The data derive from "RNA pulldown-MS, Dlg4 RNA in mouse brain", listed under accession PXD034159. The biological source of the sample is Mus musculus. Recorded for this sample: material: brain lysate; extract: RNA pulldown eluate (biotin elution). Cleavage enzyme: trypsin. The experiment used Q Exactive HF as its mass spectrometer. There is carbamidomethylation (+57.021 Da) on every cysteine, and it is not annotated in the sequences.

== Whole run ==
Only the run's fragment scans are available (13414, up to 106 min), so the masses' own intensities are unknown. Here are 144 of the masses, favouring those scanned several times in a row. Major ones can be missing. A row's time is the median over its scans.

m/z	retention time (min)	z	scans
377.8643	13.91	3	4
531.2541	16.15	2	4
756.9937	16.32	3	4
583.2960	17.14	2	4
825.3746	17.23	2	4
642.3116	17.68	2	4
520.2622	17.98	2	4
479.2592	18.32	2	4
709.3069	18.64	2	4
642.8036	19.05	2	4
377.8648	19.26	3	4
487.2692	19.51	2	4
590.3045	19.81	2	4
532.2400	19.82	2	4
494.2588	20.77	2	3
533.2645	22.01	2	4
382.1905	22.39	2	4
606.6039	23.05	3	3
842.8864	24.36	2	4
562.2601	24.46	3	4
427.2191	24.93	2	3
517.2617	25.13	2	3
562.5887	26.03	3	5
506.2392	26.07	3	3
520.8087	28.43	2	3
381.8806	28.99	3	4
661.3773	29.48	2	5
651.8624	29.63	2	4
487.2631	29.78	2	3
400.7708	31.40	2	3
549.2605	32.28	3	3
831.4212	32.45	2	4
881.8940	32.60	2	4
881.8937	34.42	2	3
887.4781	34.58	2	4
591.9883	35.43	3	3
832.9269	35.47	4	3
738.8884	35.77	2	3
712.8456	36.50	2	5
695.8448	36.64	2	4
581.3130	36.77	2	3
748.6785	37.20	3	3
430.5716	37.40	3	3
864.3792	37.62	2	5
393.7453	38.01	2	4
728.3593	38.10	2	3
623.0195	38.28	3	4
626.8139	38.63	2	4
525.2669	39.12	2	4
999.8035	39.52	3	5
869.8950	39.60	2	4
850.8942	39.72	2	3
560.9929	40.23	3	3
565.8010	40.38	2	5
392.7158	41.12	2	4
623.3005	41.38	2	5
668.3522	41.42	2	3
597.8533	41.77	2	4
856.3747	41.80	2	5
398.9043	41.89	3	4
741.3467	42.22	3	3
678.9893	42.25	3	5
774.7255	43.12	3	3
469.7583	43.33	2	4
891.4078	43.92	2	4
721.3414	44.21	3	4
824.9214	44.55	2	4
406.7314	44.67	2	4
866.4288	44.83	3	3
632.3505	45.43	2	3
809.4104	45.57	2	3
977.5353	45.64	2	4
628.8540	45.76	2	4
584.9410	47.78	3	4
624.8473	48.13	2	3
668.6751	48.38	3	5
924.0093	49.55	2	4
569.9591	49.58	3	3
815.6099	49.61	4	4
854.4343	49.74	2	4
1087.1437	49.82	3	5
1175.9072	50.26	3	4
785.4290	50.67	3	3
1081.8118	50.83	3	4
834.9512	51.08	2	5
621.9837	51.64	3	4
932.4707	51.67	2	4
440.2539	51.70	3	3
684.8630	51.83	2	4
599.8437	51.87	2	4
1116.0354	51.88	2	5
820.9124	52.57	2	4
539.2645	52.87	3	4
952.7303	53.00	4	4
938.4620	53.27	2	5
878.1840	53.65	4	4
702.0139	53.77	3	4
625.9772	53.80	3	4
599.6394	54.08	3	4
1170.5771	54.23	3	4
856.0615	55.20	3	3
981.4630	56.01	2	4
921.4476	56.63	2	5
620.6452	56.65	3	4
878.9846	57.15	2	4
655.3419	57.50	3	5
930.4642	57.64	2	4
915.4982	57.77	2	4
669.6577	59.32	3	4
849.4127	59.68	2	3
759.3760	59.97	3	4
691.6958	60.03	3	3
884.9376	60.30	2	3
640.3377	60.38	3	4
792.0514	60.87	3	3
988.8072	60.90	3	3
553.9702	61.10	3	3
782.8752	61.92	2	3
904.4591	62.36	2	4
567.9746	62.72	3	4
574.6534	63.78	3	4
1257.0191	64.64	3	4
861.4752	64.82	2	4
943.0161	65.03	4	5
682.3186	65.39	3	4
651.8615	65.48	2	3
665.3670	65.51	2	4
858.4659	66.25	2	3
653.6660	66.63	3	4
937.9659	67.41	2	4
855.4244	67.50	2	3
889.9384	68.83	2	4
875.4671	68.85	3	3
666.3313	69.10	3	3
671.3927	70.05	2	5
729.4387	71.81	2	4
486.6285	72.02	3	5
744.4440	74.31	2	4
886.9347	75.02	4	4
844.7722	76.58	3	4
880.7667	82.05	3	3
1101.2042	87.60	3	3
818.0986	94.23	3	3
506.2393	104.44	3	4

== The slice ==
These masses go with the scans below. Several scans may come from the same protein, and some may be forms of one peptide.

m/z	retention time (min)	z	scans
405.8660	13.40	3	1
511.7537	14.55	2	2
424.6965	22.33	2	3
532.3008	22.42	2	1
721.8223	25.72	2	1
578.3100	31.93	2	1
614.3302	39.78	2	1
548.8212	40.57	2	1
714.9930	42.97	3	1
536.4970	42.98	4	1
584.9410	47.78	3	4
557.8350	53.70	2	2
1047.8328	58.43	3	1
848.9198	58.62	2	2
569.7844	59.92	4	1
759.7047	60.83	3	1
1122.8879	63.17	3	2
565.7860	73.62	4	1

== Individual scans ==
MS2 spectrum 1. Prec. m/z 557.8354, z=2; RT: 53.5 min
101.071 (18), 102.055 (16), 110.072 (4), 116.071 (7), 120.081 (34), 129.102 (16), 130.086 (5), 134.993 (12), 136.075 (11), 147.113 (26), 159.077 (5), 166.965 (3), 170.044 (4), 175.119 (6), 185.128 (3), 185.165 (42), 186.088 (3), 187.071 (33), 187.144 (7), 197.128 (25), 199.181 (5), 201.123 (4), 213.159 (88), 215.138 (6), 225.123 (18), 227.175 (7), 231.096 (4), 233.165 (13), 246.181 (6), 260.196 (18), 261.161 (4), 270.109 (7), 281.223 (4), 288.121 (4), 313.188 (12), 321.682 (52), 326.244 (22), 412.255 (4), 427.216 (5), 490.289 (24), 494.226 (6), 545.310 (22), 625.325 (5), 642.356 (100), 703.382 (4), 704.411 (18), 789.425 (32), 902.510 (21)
Rank 1: VLLFPPVSSR
Certainty: firm, 99%
Source protein: R3H and coiled-coil domain-containing protein 1 (R3hcc1, Q8BSI6)
Ion assignments: 642.356 [y6], 213.159 [b2], 321.682 [y6++], 185.165 [a2], 120.081 [imm F], 789.425 [y7], 197.128 [internal PV], 545.310 [y5], 326.244 [b3], 902.510 [y8], 233.165 [internal LF-CO], 227.175 [internal LL], 175.119 [y1], 625.325 [y6-NH3], 199.181 [internal LL-CO], 261.161 [internal LF]

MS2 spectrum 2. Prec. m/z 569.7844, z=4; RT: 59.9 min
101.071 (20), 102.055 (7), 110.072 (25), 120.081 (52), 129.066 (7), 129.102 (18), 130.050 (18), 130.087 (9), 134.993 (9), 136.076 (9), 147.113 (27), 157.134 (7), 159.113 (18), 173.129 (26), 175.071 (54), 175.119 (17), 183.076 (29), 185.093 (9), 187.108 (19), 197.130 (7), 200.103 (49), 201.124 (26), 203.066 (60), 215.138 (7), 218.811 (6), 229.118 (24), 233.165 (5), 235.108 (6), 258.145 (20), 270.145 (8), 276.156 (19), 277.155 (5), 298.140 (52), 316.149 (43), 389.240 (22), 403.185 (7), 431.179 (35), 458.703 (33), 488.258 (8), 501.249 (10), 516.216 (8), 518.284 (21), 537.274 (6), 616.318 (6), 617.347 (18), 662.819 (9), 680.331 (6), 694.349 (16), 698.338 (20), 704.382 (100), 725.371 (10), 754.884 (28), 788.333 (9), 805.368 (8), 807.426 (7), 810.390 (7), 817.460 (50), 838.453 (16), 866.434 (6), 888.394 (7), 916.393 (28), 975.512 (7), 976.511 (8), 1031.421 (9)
Rank 1: DSLDPSFTHAM[+15.9949]QLLSVEIEK
Certainty: firm, 99%
Source protein: KH domain-containing, RNA-binding, signal transduction-associated protein 1 (Khdrbs1, Q60749)
Ion assignments: 704.382 [y6], 203.066 [b2], 175.071 [a2], 120.081 [imm F], 298.140 [b3-H2O], 817.460 [y7], 316.149 [b3], 431.179 [b4], 147.113 [y1], 201.124 [internal SL], 173.129 [internal SL-CO], 110.072 [imm H], 229.118 [internal LD], 389.240 [y3], 518.284 [y4], 101.071 [imm Q], 258.145 [y2-H2O], 187.108 [internal SV], 276.156 [y2], 617.347 [y5], 129.102 [y1-H2O], 159.113 [internal SV-CO], 501.249 [y4-NH3], 185.093 [internal PS], 130.087 [y1-NH3], 102.055 [imm E], 403.185 [a4], 866.434 [y15-NH3++], 235.108 [internal SF]

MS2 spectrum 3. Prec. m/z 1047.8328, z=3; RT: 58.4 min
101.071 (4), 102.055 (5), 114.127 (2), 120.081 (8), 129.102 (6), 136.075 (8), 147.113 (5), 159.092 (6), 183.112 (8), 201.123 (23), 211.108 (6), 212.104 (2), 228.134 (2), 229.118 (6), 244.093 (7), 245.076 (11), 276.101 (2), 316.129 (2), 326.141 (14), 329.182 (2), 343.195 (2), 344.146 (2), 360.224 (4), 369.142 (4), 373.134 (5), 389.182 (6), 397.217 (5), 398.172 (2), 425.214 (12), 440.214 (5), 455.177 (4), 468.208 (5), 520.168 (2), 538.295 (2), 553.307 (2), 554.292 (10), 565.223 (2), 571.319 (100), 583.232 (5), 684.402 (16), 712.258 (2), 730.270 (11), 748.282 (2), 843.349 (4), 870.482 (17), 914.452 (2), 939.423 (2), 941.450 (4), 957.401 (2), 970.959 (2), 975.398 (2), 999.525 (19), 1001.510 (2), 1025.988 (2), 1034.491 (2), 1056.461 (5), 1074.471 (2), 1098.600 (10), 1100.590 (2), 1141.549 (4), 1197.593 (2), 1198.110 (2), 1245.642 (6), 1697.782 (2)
Rank 1: EVDEQM[+15.9949]LNVQNKN[+0.9840]SSYFVEWIPNNVK
Certainty: tentative, 45%
Other possibilities: EVDEQM[+15.9949]LNVQN[+0.9840]KNSSYFVEWIPNNVK, tentative, 40%; EVDEQM[+15.9949]LNVQ[+0.9840]NKNSSYFVEWIPNNVK, speculative, 10%
These differ only in where the modification sits.
Source protein: Tubulin beta-2A chain (Tubb2a, Q7TMM9) (or a close relative)
Ion assignments for the first candidate: 571.319 [y5], 201.123 [a2], 999.525 [y8], 870.482 [y7], 684.402 [y6], 425.214 [internal PNNV], 245.076 [internal DE], 730.270 [b6-H2O], 1098.600 [y9], 554.292 [y5-NH3], 120.081 [imm F], 136.075 [imm Y], 159.092 [imm W], 211.108 [b2-H2O], 129.102 [y1-H2O], 389.182 [internal QM[+15.9949]L], 229.118 [b2], 373.134 [internal DEQ], 1056.461 [b9-H2O], 102.055 [a1], 147.113 [y1], 583.232 [b5-H2O], 360.224 [y3], 101.071 [imm Q], 455.177 [b4-H2O], 843.349 [b7-H2O], 344.146 [b3], 1074.471 [b9], 316.129 [internal EW], 520.168 [internal DEQM[+15.9949]], 212.104 [internal PN], 228.134 [internal LN], 1025.988 [y17-NH3++], 975.398 [b8], 398.172 [internal SYF], 748.282 [b6], 276.101 [internal QM[+15.9949]], 343.195 [y3-NH3], 957.401 [b8-H2O]

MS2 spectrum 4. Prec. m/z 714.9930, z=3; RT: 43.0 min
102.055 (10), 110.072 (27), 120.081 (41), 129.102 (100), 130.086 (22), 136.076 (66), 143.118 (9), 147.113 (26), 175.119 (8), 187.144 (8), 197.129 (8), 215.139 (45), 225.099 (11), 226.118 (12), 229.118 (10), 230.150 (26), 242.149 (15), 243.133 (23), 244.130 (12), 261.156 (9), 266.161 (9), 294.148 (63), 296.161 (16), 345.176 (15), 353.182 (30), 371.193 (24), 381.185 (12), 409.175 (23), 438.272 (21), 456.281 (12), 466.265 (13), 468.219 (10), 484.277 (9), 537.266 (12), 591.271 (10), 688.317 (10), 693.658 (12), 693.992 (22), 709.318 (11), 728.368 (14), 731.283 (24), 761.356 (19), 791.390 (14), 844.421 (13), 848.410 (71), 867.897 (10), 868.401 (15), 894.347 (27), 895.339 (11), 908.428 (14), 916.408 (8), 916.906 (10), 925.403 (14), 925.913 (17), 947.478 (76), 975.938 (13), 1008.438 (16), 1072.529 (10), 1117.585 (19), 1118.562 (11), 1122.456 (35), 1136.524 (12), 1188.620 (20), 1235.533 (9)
Rank 1: KDDEENYLDLFSHKN[+0.9840]M[+15.9949]K
Certainty: firm, 99%
Source protein: KH domain-containing, RNA-binding, signal transduction-associated protein 1 (Khdrbs1, Q60749)
Ion assignments: 129.102 [y1-H2O], 136.076 [imm Y], 294.148 [y2], 120.081 [imm F], 1122.456 [b9], 894.347 [b7], 110.072 [imm H], 230.150 [y2-CH4SO], 147.113 [y1], 731.283 [b6], 409.175 [y3], 693.992 [precursor-CH4SO+++ 13C], 130.086 [y1-NH3], 761.356 [y6], 925.913 [b15++ 13C], 345.176 [y3-CH4SO], 868.401 [b14++ 13C], 908.428 [y7], 925.403 [b15++], 244.130 [b2], 226.118 [b2-H2O], 1136.524 [y9], 693.658 [precursor-CH4SO+++], 537.266 [y4], 381.185 [y6++], 709.318 [precursor-NH3+++], 102.055 [imm E], 867.897 [b14++], 916.906 [b15-NH3++], 468.219 [internal SHKN[+0.9840]], 1235.533 [b10], 916.408 [b15-H2O++]

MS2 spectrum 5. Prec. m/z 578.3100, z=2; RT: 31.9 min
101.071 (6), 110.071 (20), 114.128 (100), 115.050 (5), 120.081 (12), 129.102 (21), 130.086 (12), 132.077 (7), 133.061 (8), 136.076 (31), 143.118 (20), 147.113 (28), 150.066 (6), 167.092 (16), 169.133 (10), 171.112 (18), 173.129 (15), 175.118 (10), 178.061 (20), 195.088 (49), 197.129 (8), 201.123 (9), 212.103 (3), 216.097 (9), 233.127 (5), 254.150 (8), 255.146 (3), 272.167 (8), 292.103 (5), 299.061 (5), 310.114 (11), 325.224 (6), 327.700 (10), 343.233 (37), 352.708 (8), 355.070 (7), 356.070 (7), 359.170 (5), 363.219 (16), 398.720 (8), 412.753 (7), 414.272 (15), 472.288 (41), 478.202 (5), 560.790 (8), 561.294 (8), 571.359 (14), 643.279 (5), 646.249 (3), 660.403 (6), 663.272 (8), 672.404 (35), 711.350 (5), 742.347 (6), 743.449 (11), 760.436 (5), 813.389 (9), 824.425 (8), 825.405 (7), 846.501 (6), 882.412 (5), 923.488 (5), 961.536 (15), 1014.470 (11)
Rank 1: GHDSVFVAPVK
Certainty: firm, 99%
Source protein: Microtubule-associated protein 6 (Map6, Q7TSJ2)
Ion assignments: 195.088 [b2], 343.233 [y3], 147.113 [y1], 129.102 [y1-H2O], 110.071 [imm H], 167.092 [a2], 414.272 [y4], 961.536 [y9], 130.086 [y1-NH3], 120.081 [imm F], 310.114 [b3], 813.389 [b8], 660.403 [y6], 325.224 [y3-H2O], 742.347 [b7], 846.501 [y8], 643.279 [b6], 292.103 [b3-H2O], 478.202 [b5-H2O]

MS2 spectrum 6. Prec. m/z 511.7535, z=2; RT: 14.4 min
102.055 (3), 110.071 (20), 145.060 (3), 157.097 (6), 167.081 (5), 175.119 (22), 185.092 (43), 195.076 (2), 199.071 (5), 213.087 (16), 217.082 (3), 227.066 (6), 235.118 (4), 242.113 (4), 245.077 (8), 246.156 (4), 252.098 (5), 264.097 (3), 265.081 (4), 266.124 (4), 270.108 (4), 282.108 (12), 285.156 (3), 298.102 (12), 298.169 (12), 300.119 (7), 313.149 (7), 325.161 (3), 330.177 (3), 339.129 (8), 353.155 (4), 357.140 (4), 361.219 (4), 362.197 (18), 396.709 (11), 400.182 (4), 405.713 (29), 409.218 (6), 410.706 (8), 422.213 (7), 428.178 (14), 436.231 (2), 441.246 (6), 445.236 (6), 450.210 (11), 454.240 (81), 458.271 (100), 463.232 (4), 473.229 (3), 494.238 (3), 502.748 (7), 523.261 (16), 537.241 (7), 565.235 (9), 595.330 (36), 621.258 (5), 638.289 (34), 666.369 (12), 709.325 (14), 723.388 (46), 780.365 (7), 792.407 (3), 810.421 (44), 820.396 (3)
Rank 1: DPSGAHPSVR
Certainty: firm, 99%
Source protein: KH domain-containing, RNA-binding, signal transduction-associated protein 1 (Khdrbs1, Q60749)
Ion assignments: 458.271 [y4], 454.240 [y9++], 723.388 [y7], 810.421 [y8], 185.092 [a2], 595.330 [y5], 405.713 [y8++], 175.119 [y1], 110.071 [imm H], 362.197 [y7++], 213.087 [b2], 428.178 [b5], 298.169 [y5++], 666.369 [y6], 282.108 [b3-H2O], 450.210 [internal PSGAH], 396.709 [y8-H2O++], 565.235 [b6], 339.129 [b4-H2O], 313.149 [internal PSGA], 537.241 [a6], 300.119 [b3], 502.748 [precursor-H2O++], 441.246 [y4-NH3], 445.236 [y9-H2O++], 361.219 [y3], 357.140 [b4], 235.118 [internal HP], 353.155 [internal SGAH], 266.124 [internal GAH], 400.182 [a5], 242.113 [internal PSG], 792.407 [y8-H2O], 145.060 [internal SG], 195.076 [b2-H2O]

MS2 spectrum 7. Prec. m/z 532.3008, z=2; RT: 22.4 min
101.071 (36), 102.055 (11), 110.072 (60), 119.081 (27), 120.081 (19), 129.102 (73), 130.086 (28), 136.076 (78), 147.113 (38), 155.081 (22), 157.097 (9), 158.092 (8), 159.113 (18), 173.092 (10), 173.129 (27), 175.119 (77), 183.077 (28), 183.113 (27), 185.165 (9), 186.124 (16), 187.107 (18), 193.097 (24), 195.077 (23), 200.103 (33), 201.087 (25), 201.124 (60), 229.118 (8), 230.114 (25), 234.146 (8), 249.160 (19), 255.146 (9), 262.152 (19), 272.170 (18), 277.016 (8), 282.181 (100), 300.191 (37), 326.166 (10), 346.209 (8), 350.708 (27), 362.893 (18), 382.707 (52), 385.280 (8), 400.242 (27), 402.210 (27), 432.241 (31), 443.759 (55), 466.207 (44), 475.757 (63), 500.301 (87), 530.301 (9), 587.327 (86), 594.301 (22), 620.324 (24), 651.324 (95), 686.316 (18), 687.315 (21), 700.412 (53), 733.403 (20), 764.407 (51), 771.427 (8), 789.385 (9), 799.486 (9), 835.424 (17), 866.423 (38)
Rank 1: ISVLGKGSM[+15.9949]R
Certainty: firm, 99%
Source protein: KH domain-containing, RNA-binding, signal transduction-associated protein 1 (Khdrbs1, Q60749)
Ion assignments: 282.181 [b3-H2O], 651.324 [y6], 500.301 [precursor-CH4SO++], 587.327 [y6-CH4SO], 175.119 [y1], 475.757 [y9++], 201.124 [b2], 443.759 [y9-CH4SO++], 700.412 [y7-CH4SO], 382.707 [y7++], 764.407 [y7], 466.207 [y4], 300.191 [b3], 432.241 [y8++], 183.113 [b2-H2O], 402.210 [y4-CH4SO], 400.242 [y8-CH4SO++], 173.129 [a2], 350.708 [y7-CH4SO++], 594.301 [y5], 326.166 [y6++], 530.301 [y5-CH4SO], 158.092 [y1-NH3]

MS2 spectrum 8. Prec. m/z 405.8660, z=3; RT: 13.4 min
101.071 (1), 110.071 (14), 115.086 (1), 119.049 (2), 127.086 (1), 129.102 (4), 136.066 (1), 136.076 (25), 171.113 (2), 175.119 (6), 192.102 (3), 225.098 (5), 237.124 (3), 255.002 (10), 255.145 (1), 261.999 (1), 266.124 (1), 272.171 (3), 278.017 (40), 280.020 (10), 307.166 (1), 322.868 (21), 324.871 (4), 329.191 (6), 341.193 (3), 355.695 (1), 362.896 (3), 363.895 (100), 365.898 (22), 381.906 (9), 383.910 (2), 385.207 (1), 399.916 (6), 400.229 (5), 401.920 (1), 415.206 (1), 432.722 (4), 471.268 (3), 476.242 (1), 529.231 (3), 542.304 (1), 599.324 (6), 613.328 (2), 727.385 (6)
Rank 1: YTSHQGAAAGPR
Certainty: firm, 99%
Source protein: R3H and coiled-coil domain-containing protein 1 (R3hcc1, Q8BSI6)
Ion assignments: 136.076 [imm Y], 110.071 [imm H], 329.191 [y3], 599.324 [y7], 175.119 [y1], 727.385 [y8], 400.229 [y4], 432.722 [y9++], 237.124 [a2], 471.268 [y5], 272.171 [y2], 101.071 [imm Q], 542.304 [y6], 476.242 [y10++], 255.145 [y2-NH3]

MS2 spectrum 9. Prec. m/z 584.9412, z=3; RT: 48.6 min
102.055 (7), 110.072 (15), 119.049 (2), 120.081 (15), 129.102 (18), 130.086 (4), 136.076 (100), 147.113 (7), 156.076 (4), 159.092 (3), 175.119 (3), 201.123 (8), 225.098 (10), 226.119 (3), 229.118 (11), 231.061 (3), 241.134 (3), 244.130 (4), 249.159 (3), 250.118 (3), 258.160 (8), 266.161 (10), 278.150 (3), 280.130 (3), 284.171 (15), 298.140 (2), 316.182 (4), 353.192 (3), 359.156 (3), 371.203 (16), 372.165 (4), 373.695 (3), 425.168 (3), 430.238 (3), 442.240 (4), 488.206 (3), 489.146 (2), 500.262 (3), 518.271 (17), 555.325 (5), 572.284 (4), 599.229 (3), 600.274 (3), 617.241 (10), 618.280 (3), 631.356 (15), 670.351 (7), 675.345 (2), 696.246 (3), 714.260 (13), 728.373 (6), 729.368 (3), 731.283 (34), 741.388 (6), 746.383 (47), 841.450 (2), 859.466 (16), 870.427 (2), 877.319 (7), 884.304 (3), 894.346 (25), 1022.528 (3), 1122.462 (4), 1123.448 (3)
Relative to scan 4, this peptide measures about 390.16 Da lighter. Recurring here: scan 4's b2, b6, b7, b9 and y1. Shifted by that mass: that scan's y6 to 371.203 (y3 here), y7 to 518.271 (y4 here), y9 to 746.383 (y6 here).
Rank 1: KDDEENYLDLFSHK
Certainty: firm, 99%
Source protein: KH domain-containing, RNA-binding, signal transduction-associated protein 1 (Khdrbs1, Q60749)
Ion assignments: 136.076 [imm Y], 746.383 [y6], 731.283 [b6], 894.346 [b7], 129.102 [y1-H2O], 518.271 [y4], 371.203 [y3], 859.466 [y7], 110.072 [imm H], 631.356 [y5], 120.081 [imm F], 284.171 [y2], 714.260 [b6-NH3], 229.118 [internal LD], 266.161 [y2-H2O], 617.241 [b5], 225.098 [internal SH], 201.123 [internal LD-CO], 877.319 [b7-NH3], 147.113 [y1], 102.055 [imm E], 728.373 [y6-H2O], 130.086 [y1-NH3], 1122.462 [b9], 244.130 [b2], 372.165 [internal FSH], 316.182 [y5++], 373.695 [y6++], 353.192 [y3-H2O], 359.156 [b3], 618.280 [b10++], 430.238 [y7++], 226.119 [b2-H2O], 599.229 [b5-H2O], 1022.528 [y8], 500.262 [y4-H2O], 231.061 [internal DD], 841.450 [y7-H2O], 489.146 [internal DDEE]

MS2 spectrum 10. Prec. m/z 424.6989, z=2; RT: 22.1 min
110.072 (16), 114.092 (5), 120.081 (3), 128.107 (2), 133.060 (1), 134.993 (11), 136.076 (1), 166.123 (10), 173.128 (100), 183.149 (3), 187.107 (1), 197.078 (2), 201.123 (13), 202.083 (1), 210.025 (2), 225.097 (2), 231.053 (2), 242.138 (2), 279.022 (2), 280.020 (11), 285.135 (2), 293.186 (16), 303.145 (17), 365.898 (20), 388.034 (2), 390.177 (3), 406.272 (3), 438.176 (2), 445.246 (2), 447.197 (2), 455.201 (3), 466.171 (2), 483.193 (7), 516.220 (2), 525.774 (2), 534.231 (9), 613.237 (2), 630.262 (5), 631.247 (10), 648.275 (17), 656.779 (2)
Rank 1: VTM[+15.9949]GDPGR
Certainty: tentative, 60%
Other possibilities: something else, tentative, 40%
Source protein: Isoform 2 of Zinc finger protein 82 (Zfp82, Q6P9Y7-2), if the peptide is right
Ion assignments: 173.128 [a2], 648.275 [y6], 201.123 [b2], 631.247 [y6-NH3], 630.262 [y6-H2O]

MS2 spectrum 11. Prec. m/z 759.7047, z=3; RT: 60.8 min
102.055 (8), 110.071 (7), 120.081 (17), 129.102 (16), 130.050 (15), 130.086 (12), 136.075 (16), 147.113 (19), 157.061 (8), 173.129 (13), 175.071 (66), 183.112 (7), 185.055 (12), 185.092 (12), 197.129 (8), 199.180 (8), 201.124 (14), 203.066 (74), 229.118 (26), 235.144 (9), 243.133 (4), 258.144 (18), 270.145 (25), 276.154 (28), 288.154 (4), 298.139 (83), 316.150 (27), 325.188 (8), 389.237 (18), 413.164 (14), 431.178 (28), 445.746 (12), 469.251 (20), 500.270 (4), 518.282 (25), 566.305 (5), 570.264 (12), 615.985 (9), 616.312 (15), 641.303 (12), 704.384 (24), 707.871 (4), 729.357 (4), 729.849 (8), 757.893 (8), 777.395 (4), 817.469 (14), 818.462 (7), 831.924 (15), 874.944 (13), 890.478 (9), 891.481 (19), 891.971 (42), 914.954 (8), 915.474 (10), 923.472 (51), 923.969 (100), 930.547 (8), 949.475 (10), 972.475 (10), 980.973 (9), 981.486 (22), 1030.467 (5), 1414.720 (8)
Relative to scan 2, this peptide measures about 0.98 Da heavier. Recurring here: that scan's b3, b4, y1, y2, y3, y4, y6 and y7.
Rank 1: DSLDPSFTHAM[+15.9949]Q[+0.9840]LLSVEIEK
Certainty: good, 90%
Source protein: KH domain-containing, RNA-binding, signal transduction-associated protein 1 (Khdrbs1, Q60749)
Ion assignments: 923.969 [y16++], 298.139 [b3-H2O], 203.066 [b2], 175.071 [a2], 891.971 [y16-CH4SO++], 276.154 [y2], 431.178 [b4], 316.150 [b3], 229.118 [internal LD], 518.282 [y4], 704.384 [y6], 981.486 [y17++], 147.113 [y1], 258.144 [y2-H2O], 389.237 [y3], 120.081 [imm F], 129.102 [y1-H2O], 831.924 [y14++], 201.124 [internal SL], 817.469 [y7], 413.164 [b4-H2O], 173.129 [internal SL-CO], 570.264 [internal PSFTH], 130.086 [y1-NH3], 185.055 [b2-H2O], 185.092 [internal PS], 641.303 [internal PSFTHA], 972.475 [y17-H2O++], 949.475 [y17-CH4SO++], 102.055 [imm E], 914.954 [y16-H2O++], 930.547 [y8], 1414.720 [y12], 110.071 [imm H], 183.112 [internal SL-H2O], 707.871 [y12++], 243.133 [internal Q[+0.9840]L], 288.154 [a3], 500.270 [y4-H2O]

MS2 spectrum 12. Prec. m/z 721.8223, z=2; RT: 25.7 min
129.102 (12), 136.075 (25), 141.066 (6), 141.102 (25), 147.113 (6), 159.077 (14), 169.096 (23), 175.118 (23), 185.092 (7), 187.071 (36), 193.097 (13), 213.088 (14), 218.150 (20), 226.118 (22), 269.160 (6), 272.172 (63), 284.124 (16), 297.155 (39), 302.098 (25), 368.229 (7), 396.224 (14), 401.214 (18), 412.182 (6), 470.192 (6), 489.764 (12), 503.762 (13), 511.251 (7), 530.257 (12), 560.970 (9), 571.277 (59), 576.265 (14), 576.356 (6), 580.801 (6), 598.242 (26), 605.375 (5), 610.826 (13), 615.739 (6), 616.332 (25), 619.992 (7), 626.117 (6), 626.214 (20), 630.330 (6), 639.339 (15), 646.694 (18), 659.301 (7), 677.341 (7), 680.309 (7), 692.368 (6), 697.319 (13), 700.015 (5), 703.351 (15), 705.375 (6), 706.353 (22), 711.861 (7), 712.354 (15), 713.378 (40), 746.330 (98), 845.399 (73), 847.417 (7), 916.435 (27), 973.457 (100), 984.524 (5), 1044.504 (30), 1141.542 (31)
Rank 1: GEDPAGAVSEEEPR
Certainty: firm, 99%
Source protein: R3H and coiled-coil domain-containing protein 1 (R3hcc1, Q8BSI6)
Ion assignments: 973.457 [y9], 746.330 [y6], 845.399 [y7], 272.172 [y2], 571.277 [y11++], 297.155 [internal PAGA], 187.071 [b2], 1141.542 [y11], 1044.504 [y10], 916.435 [y8], 598.242 [b7], 141.102 [internal PA-CO], 302.098 [b3], 169.096 [internal PA], 175.118 [y1], 226.118 [internal PAG], 401.214 [y3], 284.124 [internal DPA], 396.224 [internal PAGAV], 159.077 [a2], 213.088 [internal DP], 697.319 [b8], 530.257 [y4], 659.301 [y5], 185.092 [internal DP-CO], 470.192 [b5]

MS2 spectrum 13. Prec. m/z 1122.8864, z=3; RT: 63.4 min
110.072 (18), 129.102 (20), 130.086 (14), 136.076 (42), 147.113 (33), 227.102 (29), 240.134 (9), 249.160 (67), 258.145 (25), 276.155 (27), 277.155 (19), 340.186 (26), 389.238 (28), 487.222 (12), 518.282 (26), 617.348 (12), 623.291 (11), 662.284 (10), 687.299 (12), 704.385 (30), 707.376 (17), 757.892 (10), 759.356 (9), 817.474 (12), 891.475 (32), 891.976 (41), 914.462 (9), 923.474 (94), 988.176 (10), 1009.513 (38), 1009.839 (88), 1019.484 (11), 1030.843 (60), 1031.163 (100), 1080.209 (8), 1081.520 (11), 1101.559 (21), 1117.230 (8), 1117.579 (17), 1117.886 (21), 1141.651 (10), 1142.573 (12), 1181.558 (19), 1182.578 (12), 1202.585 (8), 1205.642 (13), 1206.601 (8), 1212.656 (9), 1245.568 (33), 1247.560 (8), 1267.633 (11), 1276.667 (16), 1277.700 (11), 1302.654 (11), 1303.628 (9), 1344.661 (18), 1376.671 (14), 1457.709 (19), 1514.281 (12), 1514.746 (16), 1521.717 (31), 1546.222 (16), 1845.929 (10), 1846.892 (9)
Against scan 2, the neutral mass is about 1090.53 Da heavier. Shared peaks include scan 2's y1, y2, y3, y4, y5, y6 and y7. Shifted by that mass: scan 2's b4 to 1521.717 (b13 here).
Rank 1: YLPELM[+15.9949]AEKDSLDPSFTHAM[+15.9949]QLLSVEIEK
Certainty: firm, 99%
Source protein: KH domain-containing, RNA-binding, signal transduction-associated protein 1 (Khdrbs1, Q60749)
Ion assignments: 923.474 [y16++], 249.160 [a2], 1030.843 [y27+++], 136.076 [imm Y], 891.976 [y16-CH4SO++ 13C], 147.113 [y1], 891.475 [y16-CH4SO++], 1521.717 [b13], 704.385 [y6], 227.102 [internal PE], 389.238 [y3], 276.155 [y2], 518.282 [y4], 340.186 [internal LPE], 258.145 [y2-H2O], 1101.559 [precursor-CH4SO+++], 129.102 [y1-H2O], 277.155 [b2], 1457.709 [b13-CH4SO], 110.072 [imm H], 707.376 [y12++], 1276.667 [y11], 130.086 [y1-NH3], 1205.642 [y10], 687.299 [internal PELM[+15.9949]AE], 817.474 [y7], 617.348 [y5], 1142.573 [b10-CH4SO], 487.222 [internal PELM[+15.9949]], 1081.520 [b19++], 1302.654 [y23++], 1141.651 [y10-CH4SO], 1845.929 [y16], 757.892 [y13++], 914.462 [y16-H2O++], 1117.230 [precursor-NH3+++], 1202.585 [y21++]

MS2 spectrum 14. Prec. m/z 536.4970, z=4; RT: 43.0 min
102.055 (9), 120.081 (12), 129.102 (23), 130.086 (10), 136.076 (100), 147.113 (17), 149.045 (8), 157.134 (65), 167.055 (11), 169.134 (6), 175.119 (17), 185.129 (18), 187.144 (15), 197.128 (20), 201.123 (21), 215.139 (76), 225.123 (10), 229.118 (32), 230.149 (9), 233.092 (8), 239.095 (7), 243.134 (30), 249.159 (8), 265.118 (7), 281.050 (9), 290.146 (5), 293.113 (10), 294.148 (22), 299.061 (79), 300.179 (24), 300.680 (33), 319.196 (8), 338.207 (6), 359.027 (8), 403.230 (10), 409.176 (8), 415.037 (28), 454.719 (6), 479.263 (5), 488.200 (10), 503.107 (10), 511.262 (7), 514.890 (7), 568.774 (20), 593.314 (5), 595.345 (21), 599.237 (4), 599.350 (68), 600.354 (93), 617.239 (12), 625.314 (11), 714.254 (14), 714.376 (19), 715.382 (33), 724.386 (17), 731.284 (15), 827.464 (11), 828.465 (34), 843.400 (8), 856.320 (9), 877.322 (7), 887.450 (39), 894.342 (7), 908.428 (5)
The same neutral mass as scan 4, in a different charge state and at about the same time. Shared peaks include scan 4's b6, b7, y1, y2, y3 and y7.
Rank 1: KDDEENYLDLFSHKN[+0.9840]M[+15.9949]K
Certainty: firm, 98%
Source protein: KH domain-containing, RNA-binding, signal transduction-associated protein 1 (Khdrbs1, Q60749)
Ion assignments: 136.076 [imm Y], 129.102 [y1-H2O], 294.148 [y2], 568.774 [y9++], 147.113 [y1], 731.284 [b6], 714.254 [b6-NH3], 617.239 [b5], 120.081 [imm F], 625.314 [y10++], 130.086 [y1-NH3], 488.200 [b4], 102.055 [imm E], 230.149 [y2-CH4SO], 409.176 [y3], 894.342 [b7], 511.262 [y8++], 877.322 [b7-NH3], 454.719 [y7++], 908.428 [y7], 593.314 [y10-CH4SO++], 479.263 [y8-CH4SO++], 599.237 [b5-H2O]

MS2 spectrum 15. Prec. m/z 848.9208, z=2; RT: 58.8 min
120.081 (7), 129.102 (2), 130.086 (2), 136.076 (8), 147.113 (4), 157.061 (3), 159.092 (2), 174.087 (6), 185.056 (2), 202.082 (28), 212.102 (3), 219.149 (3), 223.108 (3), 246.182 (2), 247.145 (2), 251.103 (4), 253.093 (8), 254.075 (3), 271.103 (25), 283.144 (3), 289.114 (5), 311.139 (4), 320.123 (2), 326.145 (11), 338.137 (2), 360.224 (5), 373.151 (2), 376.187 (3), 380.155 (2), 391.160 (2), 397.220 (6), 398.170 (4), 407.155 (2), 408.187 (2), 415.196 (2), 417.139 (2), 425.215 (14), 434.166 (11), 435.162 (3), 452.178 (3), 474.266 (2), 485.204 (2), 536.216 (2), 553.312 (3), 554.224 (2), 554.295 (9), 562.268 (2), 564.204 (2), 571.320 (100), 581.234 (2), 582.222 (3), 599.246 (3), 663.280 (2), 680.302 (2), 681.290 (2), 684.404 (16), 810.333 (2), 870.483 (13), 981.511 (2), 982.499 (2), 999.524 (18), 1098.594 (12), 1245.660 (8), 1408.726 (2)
Rank 1: NSSYFVEWIPNNVK
Certainty: firm, 99%
Source protein: Tubulin beta-2A chain (Tubb2a, Q7TMM9) (or a close relative)
Ion assignments: 571.320 [y5], 202.082 [b2], 271.103 [b3-H2O], 999.524 [y8], 684.404 [y6], 425.215 [internal PNNV], 870.483 [y7], 1098.594 [y9], 326.145 [internal PNN], 434.166 [b4-H2O], 554.295 [y5-NH3], 136.076 [imm Y], 1245.660 [y10], 120.081 [imm F], 174.087 [a2], 289.114 [b3], 360.224 [y3], 398.170 [internal SYF], 311.139 [internal YF], 251.103 [internal SY], 147.113 [y1], 283.144 [internal YF-CO], 223.108 [internal SY-CO], 599.246 [b5], 376.187 [internal FVE], 219.149 [internal FV-CO], 582.222 [b5-NH3], 452.178 [b4], 212.102 [internal PN], 320.123 [internal SSY-H2O], 1408.726 [y11], 981.511 [y8-H2O], 415.196 [internal VEW], 474.266 [y4], 581.234 [b5-H2O], 185.056 [b2-NH3], 246.182 [y2], 680.302 [b6-H2O], 338.137 [internal SSY], 130.086 [y1-NH3], 982.499 [y8-NH3], 129.102 [y1-H2O], 159.092 [imm W], 681.290 [b6-NH3], 562.268 [internal FVEW], 247.145 [internal FV], 485.204 [internal SSYF], 810.333 [b7-NH3]

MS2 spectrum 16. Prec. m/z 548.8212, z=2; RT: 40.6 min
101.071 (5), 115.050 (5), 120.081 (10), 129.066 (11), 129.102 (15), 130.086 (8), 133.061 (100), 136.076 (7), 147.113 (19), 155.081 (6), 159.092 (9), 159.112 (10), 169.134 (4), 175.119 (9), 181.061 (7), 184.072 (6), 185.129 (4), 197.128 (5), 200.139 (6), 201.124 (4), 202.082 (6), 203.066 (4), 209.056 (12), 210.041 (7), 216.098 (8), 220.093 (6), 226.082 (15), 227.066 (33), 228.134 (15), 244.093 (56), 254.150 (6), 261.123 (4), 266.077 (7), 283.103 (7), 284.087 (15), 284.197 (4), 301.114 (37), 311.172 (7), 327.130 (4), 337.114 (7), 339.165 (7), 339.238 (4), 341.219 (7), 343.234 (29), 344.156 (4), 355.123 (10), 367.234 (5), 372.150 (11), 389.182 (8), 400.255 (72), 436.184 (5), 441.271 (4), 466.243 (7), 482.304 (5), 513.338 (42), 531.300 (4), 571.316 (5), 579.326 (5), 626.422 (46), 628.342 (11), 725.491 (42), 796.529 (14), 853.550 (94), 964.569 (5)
Rank 1: DQGAVLLGPVK
Certainty: firm, 99%
Source protein: Microtubule-associated protein 6 (Map6, Q7TSJ2)
Ion assignments: 853.550 [y9], 400.255 [y4], 244.093 [b2], 626.422 [y6], 513.338 [y5], 725.491 [y7], 301.114 [b3], 227.066 [b2-NH3], 343.234 [y3], 147.113 [y1], 226.082 [b2-H2O], 129.102 [y1-H2O], 284.087 [b3-NH3], 228.134 [internal GAV], 796.529 [y8], 372.150 [b4], 129.066 [internal GA], 355.123 [b4-NH3], 216.098 [a2], 130.086 [y1-NH3], 341.219 [internal GAVL], 283.103 [b3-H2O], 155.081 [internal GP], 254.150 [internal GPV], 101.071 [imm Q], 367.234 [internal LGPV], 197.128 [internal PV], 169.134 [internal PV-CO], 344.156 [a4], 284.197 [internal AVL]

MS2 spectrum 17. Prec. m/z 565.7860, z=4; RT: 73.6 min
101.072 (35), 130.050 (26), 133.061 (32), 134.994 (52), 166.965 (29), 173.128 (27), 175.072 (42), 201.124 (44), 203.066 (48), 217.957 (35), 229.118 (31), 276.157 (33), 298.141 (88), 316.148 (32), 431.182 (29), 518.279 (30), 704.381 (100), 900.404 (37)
Compared with scan 2, this peptide measures about 15.99 Da lighter. Shared peaks include scan 2's b2, b3, b4, y2, y4 and y6.
Rank 1: DSLDPSFTHAMQLLSVEIEK
Certainty: good, 90%
Source protein: KH domain-containing, RNA-binding, signal transduction-associated protein 1 (Khdrbs1, Q60749)
Ion assignments: 704.381 [y6], 298.141 [b3-H2O], 203.066 [b2], 201.124 [internal SL], 175.072 [a2], 101.072 [imm Q], 276.157 [y2], 316.148 [b3], 229.118 [internal LD], 518.279 [y4], 431.182 [b4], 173.128 [internal SL-CO]

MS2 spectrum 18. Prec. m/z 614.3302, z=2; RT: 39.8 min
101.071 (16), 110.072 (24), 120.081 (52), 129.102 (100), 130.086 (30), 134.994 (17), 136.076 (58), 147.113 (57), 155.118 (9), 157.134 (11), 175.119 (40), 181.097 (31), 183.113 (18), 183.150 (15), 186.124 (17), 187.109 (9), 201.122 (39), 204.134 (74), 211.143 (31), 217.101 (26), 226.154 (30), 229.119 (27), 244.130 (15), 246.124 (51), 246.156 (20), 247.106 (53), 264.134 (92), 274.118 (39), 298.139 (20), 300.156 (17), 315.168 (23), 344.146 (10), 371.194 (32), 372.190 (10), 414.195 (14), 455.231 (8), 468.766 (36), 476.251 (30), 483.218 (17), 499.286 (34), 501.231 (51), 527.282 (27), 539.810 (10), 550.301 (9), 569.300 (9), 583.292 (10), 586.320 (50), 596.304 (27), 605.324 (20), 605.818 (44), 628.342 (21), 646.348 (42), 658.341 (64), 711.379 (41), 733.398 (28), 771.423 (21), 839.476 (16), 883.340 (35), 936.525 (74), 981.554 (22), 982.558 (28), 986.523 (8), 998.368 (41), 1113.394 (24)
Rank 1: QYPKFNFVGK
Certainty: firm, 99%
Source protein: KH domain-containing, RNA-binding, signal transduction-associated protein 1 (Khdrbs1, Q60749) (or a close relative)
Ion assignments: 129.102 [y1-H2O], 264.134 [a2], 936.525 [y8], 204.134 [y2], 136.076 [imm Y], 147.113 [y1], 120.081 [imm F], 605.818 [precursor-NH3++], 711.379 [y6], 274.118 [b2-H2O], 468.766 [y8++], 130.086 [y1-NH3], 733.398 [internal PKFNFV], 605.324 [precursor-H2O++], 186.124 [y2-H2O], 101.071 [a1], 839.476 [y7], 187.109 [y2-NH3], 550.301 [y9++]

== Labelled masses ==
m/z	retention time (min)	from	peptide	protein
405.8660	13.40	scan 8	YTSHQGAAAGPR	R3hcc1
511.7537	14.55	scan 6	DPSGAHPSVR	Khdrbs1
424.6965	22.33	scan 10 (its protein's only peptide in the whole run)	VTM[+15.9949]GDPGR (uncertain)	Zfp82, if the peptide is right (rests on one peptide)
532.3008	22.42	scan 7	ISVLGKGSM[+15.9949]R	Khdrbs1
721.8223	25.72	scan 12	GEDPAGAVSEEEPR	R3hcc1
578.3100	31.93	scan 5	GHDSVFVAPVK	Map6
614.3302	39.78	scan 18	QYPKFNFVGK	Khdrbs1 (or a close relative)
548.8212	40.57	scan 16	DQGAVLLGPVK	Map6
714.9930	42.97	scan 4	KDDEENYLDLFSHKN[+0.9840]M[+15.9949]K	Khdrbs1
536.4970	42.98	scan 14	KDDEENYLDLFSHKN[+0.9840]M[+15.9949]K	Khdrbs1
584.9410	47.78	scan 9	KDDEENYLDLFSHK	Khdrbs1
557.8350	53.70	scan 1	VLLFPPVSSR	R3hcc1
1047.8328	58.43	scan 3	EVDEQM[+15.9949]LNVQNKN[+0.9840]SSYFVEWIPNNVK (site uncertain)	Tubb2a (or a close relative)
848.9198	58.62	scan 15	NSSYFVEWIPNNVK	Tubb2a (or a close relative)
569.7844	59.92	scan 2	DSLDPSFTHAM[+15.9949]QLLSVEIEK	Khdrbs1
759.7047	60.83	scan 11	DSLDPSFTHAM[+15.9949]Q[+0.9840]LLSVEIEK	Khdrbs1
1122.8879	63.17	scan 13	YLPELM[+15.9949]AEKDSLDPSFTHAM[+15.9949]QLLSVEIEK	Khdrbs1
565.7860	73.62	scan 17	DSLDPSFTHAMQLLSVEIEK	Khdrbs1

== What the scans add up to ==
- Scans 1, 8 and 12: 3 peptides of R3H and coiled-coil domain-containing protein 1 (R3hcc1, Q8BSI6). These scans cover residues 38-47, 109-120 and 159-172 of its 488 residues.
- Scans 2, 4, 6, 7, 9, 11, 13, 14, 17 and 18: 7 peptides of KH domain-containing, RNA-binding, signal transduction-associated protein 1 (Khdrbs1, Q60749). These scans cover residues 22-31, 103-131, 139-155, 166-175 and 195-204 of its 443 residues. 1 of the peptides could also come from a close relative.
- Scans 3 and 15: 2 peptides of Tubulin beta-2A chain (Tubb2a, Q7TMM9). These scans cover residues 325-350 of its 445 residues. Each could also come from a close relative.
- Scans 5 and 16: 2 peptides of Microtubule-associated protein 6 (Map6, Q7TSJ2). These scans cover residues 641-651 and 786-796 of its 906 residues.